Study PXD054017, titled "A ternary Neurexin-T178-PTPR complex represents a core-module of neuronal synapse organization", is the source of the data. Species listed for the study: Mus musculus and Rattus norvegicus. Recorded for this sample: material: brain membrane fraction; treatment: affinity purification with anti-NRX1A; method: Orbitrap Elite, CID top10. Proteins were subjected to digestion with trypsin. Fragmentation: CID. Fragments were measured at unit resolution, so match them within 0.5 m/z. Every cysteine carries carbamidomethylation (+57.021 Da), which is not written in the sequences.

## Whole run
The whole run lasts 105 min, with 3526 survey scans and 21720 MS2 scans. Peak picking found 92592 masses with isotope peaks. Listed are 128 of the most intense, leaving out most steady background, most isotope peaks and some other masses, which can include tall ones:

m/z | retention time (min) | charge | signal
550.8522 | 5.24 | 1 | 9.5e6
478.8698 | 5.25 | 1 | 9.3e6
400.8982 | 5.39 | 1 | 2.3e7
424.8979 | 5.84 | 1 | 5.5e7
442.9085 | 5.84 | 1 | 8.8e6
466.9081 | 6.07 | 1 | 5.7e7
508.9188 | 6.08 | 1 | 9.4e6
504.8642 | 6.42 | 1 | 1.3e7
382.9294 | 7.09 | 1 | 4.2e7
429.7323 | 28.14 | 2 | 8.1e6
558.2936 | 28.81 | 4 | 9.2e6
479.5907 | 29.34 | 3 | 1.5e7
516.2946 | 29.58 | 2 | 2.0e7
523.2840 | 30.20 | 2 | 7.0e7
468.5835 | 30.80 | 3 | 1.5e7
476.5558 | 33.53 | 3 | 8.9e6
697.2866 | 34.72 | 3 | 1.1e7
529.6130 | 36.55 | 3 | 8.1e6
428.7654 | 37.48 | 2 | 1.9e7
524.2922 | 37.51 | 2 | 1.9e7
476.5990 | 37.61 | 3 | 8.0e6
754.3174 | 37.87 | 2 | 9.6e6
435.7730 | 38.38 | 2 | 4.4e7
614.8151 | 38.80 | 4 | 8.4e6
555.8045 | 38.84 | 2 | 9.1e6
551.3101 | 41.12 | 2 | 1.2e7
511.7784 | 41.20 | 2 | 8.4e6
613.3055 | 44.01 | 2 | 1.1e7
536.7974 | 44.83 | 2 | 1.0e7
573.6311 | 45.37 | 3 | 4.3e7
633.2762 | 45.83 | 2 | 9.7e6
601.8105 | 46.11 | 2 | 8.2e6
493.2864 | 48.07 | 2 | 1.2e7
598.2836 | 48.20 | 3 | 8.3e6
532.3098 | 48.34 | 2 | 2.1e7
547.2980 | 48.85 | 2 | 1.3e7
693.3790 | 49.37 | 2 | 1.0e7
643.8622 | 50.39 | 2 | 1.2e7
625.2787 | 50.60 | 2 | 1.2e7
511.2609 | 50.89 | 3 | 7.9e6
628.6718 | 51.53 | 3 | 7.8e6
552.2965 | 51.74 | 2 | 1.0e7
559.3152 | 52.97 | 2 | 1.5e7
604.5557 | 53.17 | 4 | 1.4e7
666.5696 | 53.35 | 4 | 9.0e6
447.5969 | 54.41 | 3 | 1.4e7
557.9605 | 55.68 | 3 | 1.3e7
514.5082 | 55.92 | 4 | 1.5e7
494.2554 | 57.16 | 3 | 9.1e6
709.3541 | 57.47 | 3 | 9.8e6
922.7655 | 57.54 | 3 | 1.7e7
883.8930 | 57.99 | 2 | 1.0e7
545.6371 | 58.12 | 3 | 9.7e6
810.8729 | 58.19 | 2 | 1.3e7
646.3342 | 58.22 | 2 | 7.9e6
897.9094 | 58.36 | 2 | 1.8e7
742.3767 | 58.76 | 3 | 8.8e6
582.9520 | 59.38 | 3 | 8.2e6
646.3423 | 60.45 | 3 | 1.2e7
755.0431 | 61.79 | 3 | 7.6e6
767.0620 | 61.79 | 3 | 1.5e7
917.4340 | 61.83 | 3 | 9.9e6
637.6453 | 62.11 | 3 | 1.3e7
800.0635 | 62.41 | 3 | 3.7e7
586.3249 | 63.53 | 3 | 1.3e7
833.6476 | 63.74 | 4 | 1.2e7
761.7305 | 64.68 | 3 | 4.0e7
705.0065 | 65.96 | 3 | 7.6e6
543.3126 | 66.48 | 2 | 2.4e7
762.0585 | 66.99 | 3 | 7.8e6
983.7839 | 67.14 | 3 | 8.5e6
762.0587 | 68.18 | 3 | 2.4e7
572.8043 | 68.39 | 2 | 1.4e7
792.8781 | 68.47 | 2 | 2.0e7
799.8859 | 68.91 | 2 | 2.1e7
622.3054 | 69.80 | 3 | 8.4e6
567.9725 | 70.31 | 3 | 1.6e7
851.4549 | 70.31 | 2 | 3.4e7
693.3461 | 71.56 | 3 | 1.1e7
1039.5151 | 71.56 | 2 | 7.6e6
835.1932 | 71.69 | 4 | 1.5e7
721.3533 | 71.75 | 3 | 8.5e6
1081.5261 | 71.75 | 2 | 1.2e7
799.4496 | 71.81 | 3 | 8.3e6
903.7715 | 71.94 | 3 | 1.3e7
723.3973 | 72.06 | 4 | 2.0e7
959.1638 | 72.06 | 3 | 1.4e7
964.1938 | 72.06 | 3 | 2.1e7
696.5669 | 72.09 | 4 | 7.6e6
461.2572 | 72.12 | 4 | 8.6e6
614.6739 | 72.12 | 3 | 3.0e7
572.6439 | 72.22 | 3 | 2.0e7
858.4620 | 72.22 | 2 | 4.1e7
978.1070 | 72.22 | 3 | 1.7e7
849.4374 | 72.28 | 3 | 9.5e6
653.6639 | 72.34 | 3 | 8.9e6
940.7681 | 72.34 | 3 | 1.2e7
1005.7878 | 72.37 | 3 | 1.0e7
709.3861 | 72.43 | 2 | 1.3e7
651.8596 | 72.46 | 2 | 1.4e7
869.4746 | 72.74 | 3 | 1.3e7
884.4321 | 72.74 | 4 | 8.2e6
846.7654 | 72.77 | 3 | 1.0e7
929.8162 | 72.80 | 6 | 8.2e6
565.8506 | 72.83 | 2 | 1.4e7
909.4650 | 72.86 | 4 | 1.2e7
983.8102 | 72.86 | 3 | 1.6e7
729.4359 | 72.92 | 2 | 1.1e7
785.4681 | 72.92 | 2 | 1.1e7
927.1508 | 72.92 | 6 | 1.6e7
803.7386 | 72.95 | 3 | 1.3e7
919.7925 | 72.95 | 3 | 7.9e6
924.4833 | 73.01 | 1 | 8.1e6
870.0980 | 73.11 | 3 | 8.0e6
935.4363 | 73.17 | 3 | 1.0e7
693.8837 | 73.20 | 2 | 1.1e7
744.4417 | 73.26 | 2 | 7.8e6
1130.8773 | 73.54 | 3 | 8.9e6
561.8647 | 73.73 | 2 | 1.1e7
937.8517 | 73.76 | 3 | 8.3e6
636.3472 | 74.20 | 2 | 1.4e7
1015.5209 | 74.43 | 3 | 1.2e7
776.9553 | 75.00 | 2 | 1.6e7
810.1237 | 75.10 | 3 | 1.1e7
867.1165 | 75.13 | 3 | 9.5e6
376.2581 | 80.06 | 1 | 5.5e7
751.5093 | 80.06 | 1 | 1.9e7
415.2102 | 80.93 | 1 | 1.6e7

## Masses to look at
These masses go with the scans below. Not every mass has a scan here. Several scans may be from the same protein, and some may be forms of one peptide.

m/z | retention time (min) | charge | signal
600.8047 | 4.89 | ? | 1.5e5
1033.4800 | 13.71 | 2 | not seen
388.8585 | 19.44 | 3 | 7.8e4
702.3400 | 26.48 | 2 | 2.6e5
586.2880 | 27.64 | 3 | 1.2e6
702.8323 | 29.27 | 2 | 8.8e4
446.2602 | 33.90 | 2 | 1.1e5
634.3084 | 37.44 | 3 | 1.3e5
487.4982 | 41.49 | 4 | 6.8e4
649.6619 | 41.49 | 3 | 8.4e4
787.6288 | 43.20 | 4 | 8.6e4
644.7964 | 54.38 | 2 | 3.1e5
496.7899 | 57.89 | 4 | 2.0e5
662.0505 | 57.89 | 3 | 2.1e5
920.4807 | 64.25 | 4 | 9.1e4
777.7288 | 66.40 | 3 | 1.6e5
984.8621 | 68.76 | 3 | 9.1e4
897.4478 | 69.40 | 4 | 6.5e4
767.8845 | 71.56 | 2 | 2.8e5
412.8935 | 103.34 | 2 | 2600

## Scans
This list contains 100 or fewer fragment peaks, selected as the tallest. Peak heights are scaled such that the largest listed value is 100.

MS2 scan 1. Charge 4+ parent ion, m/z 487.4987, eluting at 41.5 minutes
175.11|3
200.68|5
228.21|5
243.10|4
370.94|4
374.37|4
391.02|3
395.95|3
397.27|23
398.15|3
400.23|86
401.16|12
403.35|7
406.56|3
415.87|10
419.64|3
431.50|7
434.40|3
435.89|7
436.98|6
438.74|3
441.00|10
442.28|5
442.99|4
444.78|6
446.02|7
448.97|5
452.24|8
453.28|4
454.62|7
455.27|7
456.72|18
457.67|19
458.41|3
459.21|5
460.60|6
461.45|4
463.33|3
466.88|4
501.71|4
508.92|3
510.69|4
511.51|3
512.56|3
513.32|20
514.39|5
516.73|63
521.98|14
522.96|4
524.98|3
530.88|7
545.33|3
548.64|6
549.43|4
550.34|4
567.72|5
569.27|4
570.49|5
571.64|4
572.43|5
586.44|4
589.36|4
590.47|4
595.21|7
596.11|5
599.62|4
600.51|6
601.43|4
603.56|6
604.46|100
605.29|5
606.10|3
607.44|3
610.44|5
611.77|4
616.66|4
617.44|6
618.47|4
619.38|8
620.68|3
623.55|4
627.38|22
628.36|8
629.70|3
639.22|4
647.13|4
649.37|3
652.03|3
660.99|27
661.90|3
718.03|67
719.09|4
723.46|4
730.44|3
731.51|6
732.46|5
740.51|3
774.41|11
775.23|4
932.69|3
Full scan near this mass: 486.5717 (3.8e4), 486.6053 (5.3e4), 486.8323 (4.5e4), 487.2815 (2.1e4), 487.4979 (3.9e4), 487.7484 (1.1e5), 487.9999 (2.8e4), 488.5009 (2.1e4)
Likeliest peptide: NKNDFKPDTM[Oxidation]INLPQR, very high
Protein: RIKEN cDNA D430041D05 gene (D430041D05Rik, A0A2R8VKG2)
Annotated peaks:
m/z 175.11: y1
m/z 243.10: b2
m/z 400.23: y3
m/z 401.16: y3 isotope
m/z 441.00: b11(3+)
m/z 513.32: y4
m/z 514.39: y4 isotope
m/z 516.73: b13(3+)
m/z 521.98: b9-H2O(2+)
m/z 604.46: b10(2+)
m/z 619.38: b5
m/z 627.38: y5
m/z 628.36: y5 isotope
m/z 660.99: b11(2+)
m/z 718.03: b12(2+)
m/z 740.51: y6
m/z 774.41: b13(2+)

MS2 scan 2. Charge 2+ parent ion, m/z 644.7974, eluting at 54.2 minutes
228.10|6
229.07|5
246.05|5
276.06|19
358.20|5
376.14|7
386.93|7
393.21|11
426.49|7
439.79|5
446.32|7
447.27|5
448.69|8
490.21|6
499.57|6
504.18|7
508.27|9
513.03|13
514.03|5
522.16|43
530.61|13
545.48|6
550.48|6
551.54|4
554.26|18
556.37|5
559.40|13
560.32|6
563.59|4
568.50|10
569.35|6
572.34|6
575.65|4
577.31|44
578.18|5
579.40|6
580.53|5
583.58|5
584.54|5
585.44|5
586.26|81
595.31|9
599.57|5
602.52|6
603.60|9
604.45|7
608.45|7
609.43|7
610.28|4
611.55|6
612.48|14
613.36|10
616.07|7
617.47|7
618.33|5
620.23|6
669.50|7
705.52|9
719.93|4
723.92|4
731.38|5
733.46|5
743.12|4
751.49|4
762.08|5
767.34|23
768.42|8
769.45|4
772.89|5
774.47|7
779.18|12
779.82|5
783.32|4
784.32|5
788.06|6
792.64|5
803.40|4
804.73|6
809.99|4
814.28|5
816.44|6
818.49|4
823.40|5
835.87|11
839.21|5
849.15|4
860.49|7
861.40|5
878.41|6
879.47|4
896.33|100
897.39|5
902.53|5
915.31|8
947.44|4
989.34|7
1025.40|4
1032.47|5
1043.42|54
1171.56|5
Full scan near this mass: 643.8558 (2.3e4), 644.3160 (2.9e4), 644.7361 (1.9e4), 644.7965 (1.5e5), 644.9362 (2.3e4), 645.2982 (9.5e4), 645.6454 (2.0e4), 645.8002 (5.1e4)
Likeliest peptide: KQTDM[Oxidation]FEFQV, very high
Protein: RIKEN cDNA D430041D05 gene (D430041D05Rik, A0A2R8VKG2)
Annotated peaks:
m/z 228.10: y2-H2O
m/z 246.05: y2
m/z 358.20: b3
m/z 376.14: y3-NH3
m/z 393.21: y3
m/z 448.69: b7(2+)
m/z 504.18: y4-H2O
m/z 522.16: y4
m/z 577.31: b9-H2O(2+)
m/z 586.26: b9(2+)
m/z 620.23: b5
m/z 767.34: b6
m/z 768.42: b6 isotope
m/z 816.44: y6
m/z 878.41: b7-H2O
m/z 896.33: b7
m/z 897.39: b7 isotope
m/z 1025.40: b8-H2O
m/z 1032.47: y8
m/z 1043.42: b8
m/z 1171.56: b9

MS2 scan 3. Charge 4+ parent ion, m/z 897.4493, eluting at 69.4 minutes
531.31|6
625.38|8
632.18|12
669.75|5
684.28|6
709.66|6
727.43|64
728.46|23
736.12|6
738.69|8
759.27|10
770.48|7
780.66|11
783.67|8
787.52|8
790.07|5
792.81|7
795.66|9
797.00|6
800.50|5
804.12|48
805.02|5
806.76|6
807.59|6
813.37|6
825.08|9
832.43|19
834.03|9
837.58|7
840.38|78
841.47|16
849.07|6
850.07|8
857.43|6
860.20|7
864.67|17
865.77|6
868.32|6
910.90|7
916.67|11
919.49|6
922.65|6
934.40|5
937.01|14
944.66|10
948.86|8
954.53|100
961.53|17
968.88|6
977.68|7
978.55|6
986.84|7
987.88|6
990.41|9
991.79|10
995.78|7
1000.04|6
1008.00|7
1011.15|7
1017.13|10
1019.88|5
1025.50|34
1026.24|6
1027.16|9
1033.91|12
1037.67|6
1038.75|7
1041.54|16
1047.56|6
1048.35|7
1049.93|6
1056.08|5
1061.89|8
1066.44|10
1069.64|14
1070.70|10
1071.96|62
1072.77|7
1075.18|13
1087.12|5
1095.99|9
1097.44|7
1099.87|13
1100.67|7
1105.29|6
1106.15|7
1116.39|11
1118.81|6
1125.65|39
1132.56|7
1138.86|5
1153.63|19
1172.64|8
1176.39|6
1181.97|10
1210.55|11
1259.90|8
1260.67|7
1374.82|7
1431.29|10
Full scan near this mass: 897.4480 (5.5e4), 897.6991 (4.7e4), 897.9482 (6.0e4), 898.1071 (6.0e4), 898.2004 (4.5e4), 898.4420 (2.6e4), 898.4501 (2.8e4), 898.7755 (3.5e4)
Likeliest peptide: RVDGESVWHPVSSGIPDCYYNVTQLPVGVTVR, very high
Protein: Striated muscle-specific serine/threonine-protein kinase (Speg, Q62407)
Annotated peaks:
m/z 531.31: y5
m/z 727.43: y7
m/z 728.46: y7 isotope
m/z 804.12: b15(2+)
m/z 840.38: y8
m/z 841.47: y8 isotope
m/z 916.67: b24(3+)
m/z 954.53: b25(3+)
m/z 1047.56: y18(2+)
m/z 1066.44: b9
m/z 1069.64: y10
m/z 1070.70: y10 isotope
m/z 1071.96: b19(2+)

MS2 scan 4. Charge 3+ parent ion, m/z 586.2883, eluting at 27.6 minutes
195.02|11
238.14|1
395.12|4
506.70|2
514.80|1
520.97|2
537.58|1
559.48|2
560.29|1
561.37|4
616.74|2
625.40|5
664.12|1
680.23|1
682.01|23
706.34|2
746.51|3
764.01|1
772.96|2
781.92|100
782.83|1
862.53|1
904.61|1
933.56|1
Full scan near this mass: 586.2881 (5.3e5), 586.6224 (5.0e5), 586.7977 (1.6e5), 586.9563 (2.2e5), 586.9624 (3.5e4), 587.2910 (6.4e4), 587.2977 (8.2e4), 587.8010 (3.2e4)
Likeliest peptide: QHKIEDADIACVTEK, high
Protein: Uncharacterized protein (Cimip6, A6JQC7, Rattus norvegicus)
Annotated peaks:
m/z 616.74: y11-H2O(2+)
m/z 682.01: b12-H2O(2+)
m/z 746.51: y13(2+)

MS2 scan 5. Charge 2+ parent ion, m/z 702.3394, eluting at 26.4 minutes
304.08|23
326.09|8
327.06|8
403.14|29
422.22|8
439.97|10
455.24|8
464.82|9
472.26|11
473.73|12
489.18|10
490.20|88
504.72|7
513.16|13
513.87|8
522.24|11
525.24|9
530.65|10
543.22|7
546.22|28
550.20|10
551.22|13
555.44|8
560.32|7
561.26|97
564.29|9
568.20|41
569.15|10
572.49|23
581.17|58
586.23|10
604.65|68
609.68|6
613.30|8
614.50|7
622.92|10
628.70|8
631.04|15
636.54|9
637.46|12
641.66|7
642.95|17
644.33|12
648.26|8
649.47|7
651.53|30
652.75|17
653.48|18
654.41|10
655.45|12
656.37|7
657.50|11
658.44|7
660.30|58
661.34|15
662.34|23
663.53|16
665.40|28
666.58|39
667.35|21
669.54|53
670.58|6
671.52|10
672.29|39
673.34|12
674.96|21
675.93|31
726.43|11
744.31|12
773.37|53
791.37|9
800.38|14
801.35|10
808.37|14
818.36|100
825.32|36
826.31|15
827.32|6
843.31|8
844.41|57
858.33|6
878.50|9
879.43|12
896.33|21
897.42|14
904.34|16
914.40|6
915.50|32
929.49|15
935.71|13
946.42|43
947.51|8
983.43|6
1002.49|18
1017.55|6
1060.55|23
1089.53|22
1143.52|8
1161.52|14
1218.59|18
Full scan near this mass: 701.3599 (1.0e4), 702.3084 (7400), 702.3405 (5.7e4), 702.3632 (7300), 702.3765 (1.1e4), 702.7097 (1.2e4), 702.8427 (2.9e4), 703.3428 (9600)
Likeliest peptide: GQESSAALNGEVNK, very high
Protein: RIKEN cDNA D430041D05 gene (D430041D05Rik, A0A2R8VKG2)
Annotated peaks:
m/z 472.26: y4-NH3 or b5-NH3
m/z 489.18: b5 or y4
m/z 543.22: b6-NH3
m/z 546.22: y5
m/z 560.32: b6
m/z 609.68: y12(2+)
m/z 613.30: b7-H2O
m/z 660.30: y6
m/z 661.34: y6 isotope
m/z 744.31: b8
m/z 773.37: y7
m/z 844.41: y8
m/z 858.33: b9
m/z 915.50: y9
m/z 1002.49: y10
m/z 1089.53: y11
m/z 1143.52: b12
m/z 1218.59: y12

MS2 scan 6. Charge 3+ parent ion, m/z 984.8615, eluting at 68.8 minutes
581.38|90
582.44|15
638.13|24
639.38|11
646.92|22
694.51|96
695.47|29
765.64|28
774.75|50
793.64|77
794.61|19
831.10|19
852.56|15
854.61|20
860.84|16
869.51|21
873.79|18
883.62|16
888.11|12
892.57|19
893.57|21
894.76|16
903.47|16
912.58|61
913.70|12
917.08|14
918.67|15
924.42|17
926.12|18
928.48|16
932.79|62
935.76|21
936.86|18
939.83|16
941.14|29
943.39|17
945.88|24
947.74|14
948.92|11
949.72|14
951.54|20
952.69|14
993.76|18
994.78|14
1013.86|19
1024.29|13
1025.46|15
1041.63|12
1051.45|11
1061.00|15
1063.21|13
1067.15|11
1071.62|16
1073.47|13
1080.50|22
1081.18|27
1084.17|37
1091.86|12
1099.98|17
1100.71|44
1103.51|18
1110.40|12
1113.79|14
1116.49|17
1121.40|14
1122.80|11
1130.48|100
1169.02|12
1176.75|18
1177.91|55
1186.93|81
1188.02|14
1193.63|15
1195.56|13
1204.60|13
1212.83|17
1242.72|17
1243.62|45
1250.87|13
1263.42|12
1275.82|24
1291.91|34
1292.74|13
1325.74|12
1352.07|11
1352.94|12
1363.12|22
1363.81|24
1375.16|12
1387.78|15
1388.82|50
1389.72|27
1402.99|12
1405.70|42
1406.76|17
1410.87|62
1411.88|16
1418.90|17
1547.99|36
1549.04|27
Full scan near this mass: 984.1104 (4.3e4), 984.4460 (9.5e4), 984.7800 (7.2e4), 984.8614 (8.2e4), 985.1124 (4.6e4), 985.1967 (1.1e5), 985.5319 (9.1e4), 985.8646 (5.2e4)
Likeliest peptide: QHLGQQGADEEVIPVTQETVVLPIPVR, very high
Protein: RIKEN cDNA D430041D05 gene (D430041D05Rik, A0A2R8VKG2)
Annotated peaks:
m/z 581.38: y5
m/z 582.44: y5 isotope
m/z 646.92: b12(2+)
m/z 694.51: y6
m/z 695.47: y6 isotope
m/z 774.75: y14(2+)
m/z 793.64: y7
m/z 794.61: y7 isotope
m/z 831.10: y15(2+)
m/z 892.57: y8
m/z 993.76: y9
m/z 994.78: y9 isotope
m/z 1067.15: y19(2+)
m/z 1080.50: b20(2+)
m/z 1122.80: y10
m/z 1130.48: b21(2+)
m/z 1186.93: b22(2+)
m/z 1193.63: b11
m/z 1250.87: y11
m/z 1291.91: b24(2+)
m/z 1405.70: b13
m/z 1406.76: b13 isotope
m/z 1547.99: y14
m/z 1549.04: y14 isotope

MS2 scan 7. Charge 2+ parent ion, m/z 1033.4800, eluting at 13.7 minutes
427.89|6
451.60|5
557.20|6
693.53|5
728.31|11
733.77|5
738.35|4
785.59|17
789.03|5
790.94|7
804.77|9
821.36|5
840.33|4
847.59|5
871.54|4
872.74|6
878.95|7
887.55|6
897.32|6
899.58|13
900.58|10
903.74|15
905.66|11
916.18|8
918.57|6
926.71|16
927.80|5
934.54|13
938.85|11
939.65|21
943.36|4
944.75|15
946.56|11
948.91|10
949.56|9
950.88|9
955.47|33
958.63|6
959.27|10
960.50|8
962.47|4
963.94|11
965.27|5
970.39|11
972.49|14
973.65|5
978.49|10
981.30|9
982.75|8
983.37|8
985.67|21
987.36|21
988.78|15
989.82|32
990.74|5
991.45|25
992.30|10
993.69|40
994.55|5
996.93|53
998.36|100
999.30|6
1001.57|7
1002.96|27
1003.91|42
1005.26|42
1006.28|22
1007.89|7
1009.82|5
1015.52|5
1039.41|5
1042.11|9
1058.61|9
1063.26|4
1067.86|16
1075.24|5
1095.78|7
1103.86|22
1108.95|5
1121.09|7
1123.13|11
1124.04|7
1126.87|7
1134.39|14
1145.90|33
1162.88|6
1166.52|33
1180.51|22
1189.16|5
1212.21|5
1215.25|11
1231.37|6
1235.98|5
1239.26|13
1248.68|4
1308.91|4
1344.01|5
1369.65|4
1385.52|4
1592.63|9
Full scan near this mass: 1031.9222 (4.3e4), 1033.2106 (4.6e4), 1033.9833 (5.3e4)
Likeliest peptide: none found

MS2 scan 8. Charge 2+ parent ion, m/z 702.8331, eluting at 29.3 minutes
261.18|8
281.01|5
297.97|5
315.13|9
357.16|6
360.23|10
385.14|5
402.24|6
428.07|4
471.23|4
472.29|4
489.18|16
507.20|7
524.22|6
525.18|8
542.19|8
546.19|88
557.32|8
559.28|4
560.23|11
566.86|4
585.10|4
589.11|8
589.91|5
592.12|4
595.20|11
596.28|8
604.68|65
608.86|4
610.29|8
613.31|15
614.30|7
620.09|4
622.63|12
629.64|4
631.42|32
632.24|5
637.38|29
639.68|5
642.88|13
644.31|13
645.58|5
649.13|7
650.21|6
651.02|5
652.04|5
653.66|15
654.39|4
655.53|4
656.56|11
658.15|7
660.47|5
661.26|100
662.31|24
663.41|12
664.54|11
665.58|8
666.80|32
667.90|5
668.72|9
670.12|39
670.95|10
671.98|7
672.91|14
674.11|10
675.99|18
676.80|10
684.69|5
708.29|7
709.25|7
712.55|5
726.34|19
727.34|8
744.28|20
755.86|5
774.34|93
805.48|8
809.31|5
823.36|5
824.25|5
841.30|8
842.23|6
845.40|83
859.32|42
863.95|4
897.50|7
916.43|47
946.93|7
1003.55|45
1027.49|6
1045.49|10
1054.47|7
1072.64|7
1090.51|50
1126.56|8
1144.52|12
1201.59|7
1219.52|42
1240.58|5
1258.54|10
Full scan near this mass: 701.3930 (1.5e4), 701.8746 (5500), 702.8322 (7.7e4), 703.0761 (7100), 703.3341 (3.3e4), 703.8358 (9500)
Relative to scan 5, this peptide measures about 0.99 Da heavier. Shared peaks include that scan's b6, b8 and y5.
Likeliest peptide: GQESSAALN[Deamidated]GEVNK, very high
Protein: RIKEN cDNA D430041D05 gene (D430041D05Rik, A0A2R8VKG2)
Annotated peaks:
m/z 261.18: y2
m/z 297.97: b3-NH3
m/z 315.13: b3
m/z 360.23: y3
m/z 385.14: b4-NH3
m/z 402.24: b4
m/z 489.18: b5 or y4
m/z 542.19: b6-H2O
m/z 546.19: y5
m/z 560.23: b6
m/z 610.29: y12(2+)
m/z 613.31: b7-H2O
m/z 644.31: y6-NH3
m/z 661.26: y6
m/z 662.31: y6 isotope
m/z 726.34: b8-H2O
m/z 727.34: b8-H2O isotope
m/z 744.28: b8
m/z 774.34: y7
m/z 841.30: b9-H2O
m/z 845.40: y8
m/z 859.32: b9
m/z 916.43: y9
m/z 1003.55: y10
m/z 1045.49: b11
m/z 1090.51: y11
m/z 1144.52: b12
m/z 1201.59: y12-H2O
m/z 1219.52: y12
m/z 1240.58: b13-H2O
m/z 1258.54: b13

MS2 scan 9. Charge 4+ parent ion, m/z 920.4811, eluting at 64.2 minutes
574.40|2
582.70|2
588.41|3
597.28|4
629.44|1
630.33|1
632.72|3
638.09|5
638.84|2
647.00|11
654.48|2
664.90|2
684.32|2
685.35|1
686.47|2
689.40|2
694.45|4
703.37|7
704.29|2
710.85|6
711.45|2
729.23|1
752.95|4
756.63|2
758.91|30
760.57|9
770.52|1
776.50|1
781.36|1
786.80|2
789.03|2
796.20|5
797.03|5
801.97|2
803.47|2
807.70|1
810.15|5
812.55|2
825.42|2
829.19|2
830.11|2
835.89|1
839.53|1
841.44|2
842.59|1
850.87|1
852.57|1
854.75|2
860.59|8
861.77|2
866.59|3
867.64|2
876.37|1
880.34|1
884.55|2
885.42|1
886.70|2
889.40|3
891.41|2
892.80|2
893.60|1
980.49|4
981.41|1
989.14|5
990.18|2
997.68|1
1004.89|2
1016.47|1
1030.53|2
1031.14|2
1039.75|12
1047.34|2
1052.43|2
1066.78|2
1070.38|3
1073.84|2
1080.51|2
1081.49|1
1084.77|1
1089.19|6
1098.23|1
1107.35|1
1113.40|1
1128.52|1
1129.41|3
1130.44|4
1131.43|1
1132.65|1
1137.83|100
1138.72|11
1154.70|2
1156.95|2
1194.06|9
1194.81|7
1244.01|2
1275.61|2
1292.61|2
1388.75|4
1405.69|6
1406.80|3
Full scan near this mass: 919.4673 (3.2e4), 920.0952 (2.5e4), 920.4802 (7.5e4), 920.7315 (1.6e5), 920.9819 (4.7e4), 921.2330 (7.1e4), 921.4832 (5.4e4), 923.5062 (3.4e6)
Relative to scan 6, this peptide measures about 726.33 Da heavier. Recurring here: scan 6's b12(2+) and b13. Shifted by that mass, divided by the ion's charge: that scan's y14(2+) to 1137.83 (y20(2+) here), y15(2+) to 1194.06 (y21(2+) here).
Likeliest peptide: QHLGQQGADEEVIPVTQETVVLPIPVRDTPQER, high
Protein: RIKEN cDNA D430041D05 gene (D430041D05Rik, A0A2R8VKG2)
Annotated peaks:
m/z 647.00: b12(2+)
m/z 703.37: b13(2+)
m/z 758.91: y20(3+)
m/z 760.57: y13(2+)
m/z 803.47: b8-NH3
m/z 989.14: y17(2+)
m/z 1039.75: y18(2+)
m/z 1089.19: y19(2+)
m/z 1137.83: y20(2+)
m/z 1194.06: y21(2+)
m/z 1405.69: b13
m/z 1406.80: b13 isotope

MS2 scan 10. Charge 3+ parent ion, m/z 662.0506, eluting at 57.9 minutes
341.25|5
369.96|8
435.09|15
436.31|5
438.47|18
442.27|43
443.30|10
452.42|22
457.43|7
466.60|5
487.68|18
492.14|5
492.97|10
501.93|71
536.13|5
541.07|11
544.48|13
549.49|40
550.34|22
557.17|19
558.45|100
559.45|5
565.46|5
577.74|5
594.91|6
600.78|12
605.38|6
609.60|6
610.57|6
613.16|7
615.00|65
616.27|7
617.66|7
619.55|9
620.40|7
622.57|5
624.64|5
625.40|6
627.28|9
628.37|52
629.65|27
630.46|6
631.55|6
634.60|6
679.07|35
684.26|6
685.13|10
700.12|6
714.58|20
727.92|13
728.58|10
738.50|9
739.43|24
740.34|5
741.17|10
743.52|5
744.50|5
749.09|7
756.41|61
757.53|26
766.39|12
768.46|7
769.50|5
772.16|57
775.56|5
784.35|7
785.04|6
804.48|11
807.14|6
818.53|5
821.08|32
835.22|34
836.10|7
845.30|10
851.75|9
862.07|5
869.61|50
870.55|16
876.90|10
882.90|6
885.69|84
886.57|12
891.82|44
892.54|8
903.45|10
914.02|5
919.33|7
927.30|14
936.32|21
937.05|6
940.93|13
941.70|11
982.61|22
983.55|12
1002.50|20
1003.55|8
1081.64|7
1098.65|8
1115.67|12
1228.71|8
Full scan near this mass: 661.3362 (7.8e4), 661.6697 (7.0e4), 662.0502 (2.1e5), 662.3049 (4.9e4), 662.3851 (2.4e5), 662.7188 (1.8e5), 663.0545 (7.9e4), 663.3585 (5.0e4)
Likeliest peptide: MALTLHHVVLLQADPVVK, very high
Protein: RIKEN cDNA D430041D05 gene (D430041D05Rik, A0A2R8VKG2)
Annotated peaks:
m/z 442.27: y4
m/z 443.30: y4 isotope
m/z 452.42: b8(2+)
m/z 492.97: b9-H2O(2+)
m/z 501.93: b9(2+)
m/z 549.49: b10-H2O(2+)
m/z 557.17: y5 or y15(3+)
m/z 558.45: b10(2+)
m/z 615.00: b11(2+)
m/z 628.37: y6
m/z 679.07: b12(2+)
m/z 714.58: b13(2+)
m/z 727.92: y13(2+)
m/z 739.43: y7-NH3
m/z 740.34: y7-NH3 isotope
m/z 756.41: y7
m/z 757.53: y7 isotope
m/z 772.16: b14(2+)
m/z 804.48: b7
m/z 835.22: y15(2+)
m/z 869.61: y8
m/z 870.55: y8 isotope
m/z 891.82: y16(2+)
m/z 903.45: b8
m/z 927.30: y17(2+)
m/z 982.61: y9
m/z 983.55: y9 isotope
m/z 1002.50: b9
m/z 1003.55: b9 isotope
m/z 1081.64: y10
m/z 1115.67: b10
m/z 1228.71: b11

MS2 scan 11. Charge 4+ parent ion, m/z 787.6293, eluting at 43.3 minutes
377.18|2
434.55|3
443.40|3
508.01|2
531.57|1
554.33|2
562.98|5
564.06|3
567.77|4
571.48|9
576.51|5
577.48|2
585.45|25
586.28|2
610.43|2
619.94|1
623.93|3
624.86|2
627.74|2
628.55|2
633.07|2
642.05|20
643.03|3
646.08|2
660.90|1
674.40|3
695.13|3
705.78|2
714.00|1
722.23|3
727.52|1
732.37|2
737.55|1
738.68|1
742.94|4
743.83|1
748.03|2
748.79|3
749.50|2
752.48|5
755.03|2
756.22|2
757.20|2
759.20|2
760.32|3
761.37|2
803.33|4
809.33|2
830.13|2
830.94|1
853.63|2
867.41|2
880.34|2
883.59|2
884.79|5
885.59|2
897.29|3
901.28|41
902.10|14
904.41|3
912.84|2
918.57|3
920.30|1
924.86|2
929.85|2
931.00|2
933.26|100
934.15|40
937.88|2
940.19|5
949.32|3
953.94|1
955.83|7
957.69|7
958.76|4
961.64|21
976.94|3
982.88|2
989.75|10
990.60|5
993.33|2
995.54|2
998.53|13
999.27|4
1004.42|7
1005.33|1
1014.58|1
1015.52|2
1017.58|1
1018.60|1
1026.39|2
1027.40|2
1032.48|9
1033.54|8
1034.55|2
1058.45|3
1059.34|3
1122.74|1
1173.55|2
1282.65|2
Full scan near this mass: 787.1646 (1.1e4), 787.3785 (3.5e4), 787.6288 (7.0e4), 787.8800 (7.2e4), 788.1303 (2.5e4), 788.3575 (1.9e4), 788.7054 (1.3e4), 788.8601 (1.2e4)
Likeliest peptide: HQETYGSTQHLPYSEVVTSAPGTM[Oxidation]TRPR with an M+1 precursor, moderate; HQETYGSTQHLPYSEVVTSAP[Oxidation]GTMTRPR with an M+1 precursor, very low
The site of the modification is ambiguous.
Protein: RIKEN cDNA D430041D05 gene (D430041D05Rik, A0A2R8VKG2)
Annotated peaks (best match):
m/z 585.45: b10(2+)
m/z 642.05: b11(2+)
m/z 803.33: b7
m/z 901.28: b25-H2O(3+)
m/z 904.41: b8
m/z 933.26: y17(2+)
m/z 989.75: y18(2+)
m/z 1032.48: b9
m/z 1282.65: b11

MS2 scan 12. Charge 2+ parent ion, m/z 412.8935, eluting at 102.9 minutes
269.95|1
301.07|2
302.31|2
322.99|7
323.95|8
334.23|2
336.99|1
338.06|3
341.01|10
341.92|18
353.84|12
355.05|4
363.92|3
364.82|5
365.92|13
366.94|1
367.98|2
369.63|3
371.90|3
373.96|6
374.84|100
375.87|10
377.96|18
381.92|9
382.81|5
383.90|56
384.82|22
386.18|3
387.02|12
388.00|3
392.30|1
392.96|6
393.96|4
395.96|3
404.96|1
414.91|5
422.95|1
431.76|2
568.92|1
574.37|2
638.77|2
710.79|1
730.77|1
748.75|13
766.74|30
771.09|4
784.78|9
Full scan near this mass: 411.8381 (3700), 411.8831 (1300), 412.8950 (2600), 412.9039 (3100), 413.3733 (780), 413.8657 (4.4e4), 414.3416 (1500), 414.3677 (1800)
Likeliest peptide: not identified

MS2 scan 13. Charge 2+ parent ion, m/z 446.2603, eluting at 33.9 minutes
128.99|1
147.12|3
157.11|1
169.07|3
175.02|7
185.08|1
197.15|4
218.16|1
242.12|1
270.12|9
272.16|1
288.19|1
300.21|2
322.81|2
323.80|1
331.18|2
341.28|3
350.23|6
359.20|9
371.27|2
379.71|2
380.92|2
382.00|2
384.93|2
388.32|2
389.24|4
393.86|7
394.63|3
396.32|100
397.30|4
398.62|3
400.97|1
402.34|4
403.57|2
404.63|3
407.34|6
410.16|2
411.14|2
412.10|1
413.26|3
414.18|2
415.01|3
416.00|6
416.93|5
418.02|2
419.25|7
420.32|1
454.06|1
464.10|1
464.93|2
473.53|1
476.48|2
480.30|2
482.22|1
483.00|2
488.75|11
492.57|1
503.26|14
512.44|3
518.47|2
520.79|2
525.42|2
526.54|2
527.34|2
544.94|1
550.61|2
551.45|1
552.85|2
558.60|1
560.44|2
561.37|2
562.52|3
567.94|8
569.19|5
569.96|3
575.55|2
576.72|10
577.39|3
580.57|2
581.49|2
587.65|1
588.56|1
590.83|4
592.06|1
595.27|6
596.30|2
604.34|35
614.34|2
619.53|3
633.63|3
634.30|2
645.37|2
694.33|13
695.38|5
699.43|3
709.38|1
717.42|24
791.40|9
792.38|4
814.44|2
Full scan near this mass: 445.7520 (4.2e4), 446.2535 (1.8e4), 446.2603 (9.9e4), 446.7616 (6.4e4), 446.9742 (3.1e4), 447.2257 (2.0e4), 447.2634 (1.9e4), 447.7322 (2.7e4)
Likeliest peptide: SSLTTALAK, very high
Protein: RIKEN cDNA D430041D05 gene (D430041D05Rik, A0A2R8VKG2)
Annotated peaks:
m/z 175.02: b2
m/z 270.12: b3-H2O
m/z 359.20: y7(2+)
m/z 389.24: b4
m/z 402.34: y4
m/z 503.26: y5
m/z 604.34: y6
m/z 699.43: y7-H2O
m/z 717.42: y7

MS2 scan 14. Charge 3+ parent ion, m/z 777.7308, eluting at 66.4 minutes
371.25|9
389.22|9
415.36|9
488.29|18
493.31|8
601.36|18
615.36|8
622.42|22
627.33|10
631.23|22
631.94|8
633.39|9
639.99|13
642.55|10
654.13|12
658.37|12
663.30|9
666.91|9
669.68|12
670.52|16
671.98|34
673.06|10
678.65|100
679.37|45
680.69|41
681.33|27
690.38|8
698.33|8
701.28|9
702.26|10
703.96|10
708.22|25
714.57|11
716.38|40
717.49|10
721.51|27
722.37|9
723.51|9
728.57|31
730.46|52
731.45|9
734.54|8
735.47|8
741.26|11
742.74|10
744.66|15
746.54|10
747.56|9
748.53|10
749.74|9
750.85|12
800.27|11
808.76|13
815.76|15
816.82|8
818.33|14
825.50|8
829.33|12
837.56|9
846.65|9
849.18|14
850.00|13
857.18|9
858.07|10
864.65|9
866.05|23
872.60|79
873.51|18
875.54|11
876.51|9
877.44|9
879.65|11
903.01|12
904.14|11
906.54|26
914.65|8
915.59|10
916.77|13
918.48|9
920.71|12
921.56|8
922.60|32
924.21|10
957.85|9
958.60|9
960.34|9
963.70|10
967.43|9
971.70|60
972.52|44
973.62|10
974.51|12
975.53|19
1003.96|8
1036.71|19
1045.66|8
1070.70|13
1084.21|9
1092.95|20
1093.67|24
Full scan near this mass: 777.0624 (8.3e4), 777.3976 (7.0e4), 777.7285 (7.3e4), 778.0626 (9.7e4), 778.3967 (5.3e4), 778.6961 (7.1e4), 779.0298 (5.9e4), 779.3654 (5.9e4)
Likeliest peptide: EGEKM[Oxidation]QVNAEEVVVGDLVEIK, very high
Protein: Sodium/potassium-transporting ATPase subunit alpha-3 (Atp1a3, Q6PIC6)
Annotated peaks:
m/z 371.25: y3-H2O
m/z 389.22: y3
m/z 488.29: y4
m/z 601.36: y5
m/z 631.23: b11(2+)
m/z 671.98: b12-H2O(2+)
m/z 680.69: b12(2+)
m/z 701.28: b6-H2O
m/z 702.26: b6-NH3
m/z 716.38: y6
m/z 717.49: y6 isotope
m/z 730.46: b13(2+)
m/z 818.33: b7
m/z 866.05: b16(2+)
m/z 872.60: y8
m/z 873.51: y8 isotope
m/z 922.60: b17(2+)
m/z 971.70: y9
m/z 972.52: y9 isotope
m/z 1036.71: b19(2+)
m/z 1070.70: y10

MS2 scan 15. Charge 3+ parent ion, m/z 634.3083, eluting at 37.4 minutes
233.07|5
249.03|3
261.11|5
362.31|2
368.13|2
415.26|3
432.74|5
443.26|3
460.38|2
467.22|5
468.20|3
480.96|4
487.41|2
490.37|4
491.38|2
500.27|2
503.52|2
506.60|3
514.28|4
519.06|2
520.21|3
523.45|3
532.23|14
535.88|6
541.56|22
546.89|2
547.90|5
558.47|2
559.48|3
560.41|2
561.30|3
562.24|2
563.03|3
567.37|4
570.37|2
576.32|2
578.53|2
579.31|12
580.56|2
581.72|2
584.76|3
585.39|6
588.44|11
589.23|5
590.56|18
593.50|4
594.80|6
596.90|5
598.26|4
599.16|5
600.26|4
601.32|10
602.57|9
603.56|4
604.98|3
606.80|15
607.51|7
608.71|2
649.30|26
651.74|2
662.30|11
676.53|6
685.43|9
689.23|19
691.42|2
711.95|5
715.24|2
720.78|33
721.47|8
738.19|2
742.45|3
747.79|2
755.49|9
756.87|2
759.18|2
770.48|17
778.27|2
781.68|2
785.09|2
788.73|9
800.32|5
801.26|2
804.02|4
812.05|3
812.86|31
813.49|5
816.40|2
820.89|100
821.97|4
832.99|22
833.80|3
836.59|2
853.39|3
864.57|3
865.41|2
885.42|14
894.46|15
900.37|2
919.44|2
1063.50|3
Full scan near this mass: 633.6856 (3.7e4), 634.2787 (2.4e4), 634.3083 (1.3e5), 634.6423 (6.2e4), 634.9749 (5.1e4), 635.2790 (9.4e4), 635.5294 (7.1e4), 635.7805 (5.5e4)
Likeliest peptide: IFTVAQM[Oxidation]DDNSIQM[Oxidation]KK, very high
Protein: Solute carrier family 12 member 5 (Slc12a5, Q91V14) (or a close relative)
Annotated peaks:
m/z 261.11: b2
m/z 362.31: b3
m/z 490.37: y8(2+)
m/z 532.23: b5
m/z 685.43: y11(2+)
m/z 720.78: y12(2+)
m/z 770.48: y13(2+)
m/z 820.89: y14(2+)
m/z 864.57: y7
m/z 885.42: y15-H2O(2+)
m/z 894.46: y15(2+)

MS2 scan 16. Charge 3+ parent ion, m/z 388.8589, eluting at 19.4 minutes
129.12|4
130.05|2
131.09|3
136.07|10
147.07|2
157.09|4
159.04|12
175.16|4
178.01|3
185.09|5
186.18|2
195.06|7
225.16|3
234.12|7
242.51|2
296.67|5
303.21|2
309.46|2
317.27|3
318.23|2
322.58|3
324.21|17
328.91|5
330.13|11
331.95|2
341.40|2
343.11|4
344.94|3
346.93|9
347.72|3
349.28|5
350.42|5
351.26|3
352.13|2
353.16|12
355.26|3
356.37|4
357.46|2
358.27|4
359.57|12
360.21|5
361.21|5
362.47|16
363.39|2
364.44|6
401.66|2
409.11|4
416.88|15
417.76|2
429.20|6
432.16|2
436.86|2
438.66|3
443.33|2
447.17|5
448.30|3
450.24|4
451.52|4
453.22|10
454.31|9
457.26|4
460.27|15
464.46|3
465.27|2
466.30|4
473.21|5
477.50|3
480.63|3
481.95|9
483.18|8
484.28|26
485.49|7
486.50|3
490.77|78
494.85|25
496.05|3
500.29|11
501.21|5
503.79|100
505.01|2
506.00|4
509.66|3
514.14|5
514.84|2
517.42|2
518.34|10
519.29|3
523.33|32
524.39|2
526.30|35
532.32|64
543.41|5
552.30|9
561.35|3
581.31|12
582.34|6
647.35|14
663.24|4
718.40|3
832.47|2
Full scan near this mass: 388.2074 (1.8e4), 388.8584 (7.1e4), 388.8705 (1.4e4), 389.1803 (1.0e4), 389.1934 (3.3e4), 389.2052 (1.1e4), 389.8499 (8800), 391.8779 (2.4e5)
Likeliest peptide: TGSSNAYLHSK, very high
Protein: A-type voltage-gated potassium channel KCND3 (Kcnd3, Q9Z0V1)
Annotated peaks:
m/z 136.07: imm(Y)
m/z 147.07: y1
m/z 159.04: b2
m/z 234.12: y2
m/z 324.21: y5(2+)
m/z 353.16: y3-H2O
m/z 359.57: y6(2+)
m/z 416.88: y7(2+)
m/z 447.17: b5
m/z 460.27: y8(2+)
m/z 484.28: y4
m/z 494.85: y9-H2O(2+)
m/z 500.29: b6-H2O
m/z 501.21: b6-H2O isotope
m/z 503.79: y9(2+)
m/z 518.34: b6
m/z 519.29: b6 isotope
m/z 523.33: y10-H2O(2+)
m/z 532.32: y10(2+)
m/z 647.35: y5
m/z 718.40: y6
m/z 832.47: y7

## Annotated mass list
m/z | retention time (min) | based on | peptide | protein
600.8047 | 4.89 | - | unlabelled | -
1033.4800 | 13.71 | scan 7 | unlabelled | -
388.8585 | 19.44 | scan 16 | TGSSNAYLHSK | Kcnd3
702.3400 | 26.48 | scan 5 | GQESSAALNGEVNK | RIKEN cDNA D430041D05 gene (A0A2R8VKG2)
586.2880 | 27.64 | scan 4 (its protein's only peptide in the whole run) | QHKIEDADIACVTEK | Cimip6 (rests on one peptide)
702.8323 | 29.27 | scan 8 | GQESSAALN[Deamidated]GEVNK | RIKEN cDNA D430041D05 gene (A0A2R8VKG2)
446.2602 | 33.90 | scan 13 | SSLTTALAK | RIKEN cDNA D430041D05 gene (A0A2R8VKG2)
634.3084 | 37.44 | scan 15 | IFTVAQM[Oxidation]DDNSIQM[Oxidation]KK | Slc12a5 (or a close relative)
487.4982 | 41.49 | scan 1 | NKNDFKPDTM[Oxidation]INLPQR | RIKEN cDNA D430041D05 gene (A0A2R8VKG2)
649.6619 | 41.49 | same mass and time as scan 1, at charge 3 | NKNDFKPDTM[Oxidation]INLPQR | RIKEN cDNA D430041D05 gene (A0A2R8VKG2)
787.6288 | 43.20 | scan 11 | HQETYGSTQHLPYSEVVTSAPGTM[Oxidation]TRPR with an M+1 precursor (site uncertain) | RIKEN cDNA D430041D05 gene (A0A2R8VKG2)
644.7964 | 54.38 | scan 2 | KQTDM[Oxidation]FEFQV | RIKEN cDNA D430041D05 gene (A0A2R8VKG2)
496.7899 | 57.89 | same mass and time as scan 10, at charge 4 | MALTLHHVVLLQADPVVK | RIKEN cDNA D430041D05 gene (A0A2R8VKG2)
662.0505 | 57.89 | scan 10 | MALTLHHVVLLQADPVVK | RIKEN cDNA D430041D05 gene (A0A2R8VKG2)
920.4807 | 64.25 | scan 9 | QHLGQQGADEEVIPVTQETVVLPIPVRDTPQER | RIKEN cDNA D430041D05 gene (A0A2R8VKG2)
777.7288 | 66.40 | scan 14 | EGEKM[Oxidation]QVNAEEVVVGDLVEIK | Atp1a3
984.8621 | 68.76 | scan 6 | QHLGQQGADEEVIPVTQETVVLPIPVR | RIKEN cDNA D430041D05 gene (A0A2R8VKG2)
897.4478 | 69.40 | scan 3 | RVDGESVWHPVSSGIPDCYYNVTQLPVGVTVR | Speg
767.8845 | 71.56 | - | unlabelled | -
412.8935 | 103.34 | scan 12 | unlabelled | -

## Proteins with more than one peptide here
- Scans 1, 2, 5, 6, 8, 9, 10, 11 and 13: 8 peptides of RIKEN cDNA D430041D05 gene (D430041D05Rik, A0A2R8VKG2). These scans cover residues 929-937, 1408-1425, 1459-1474, 1486-1518, 1631-1644, 1825-1852 and 2090-2099 of its 2099 residues.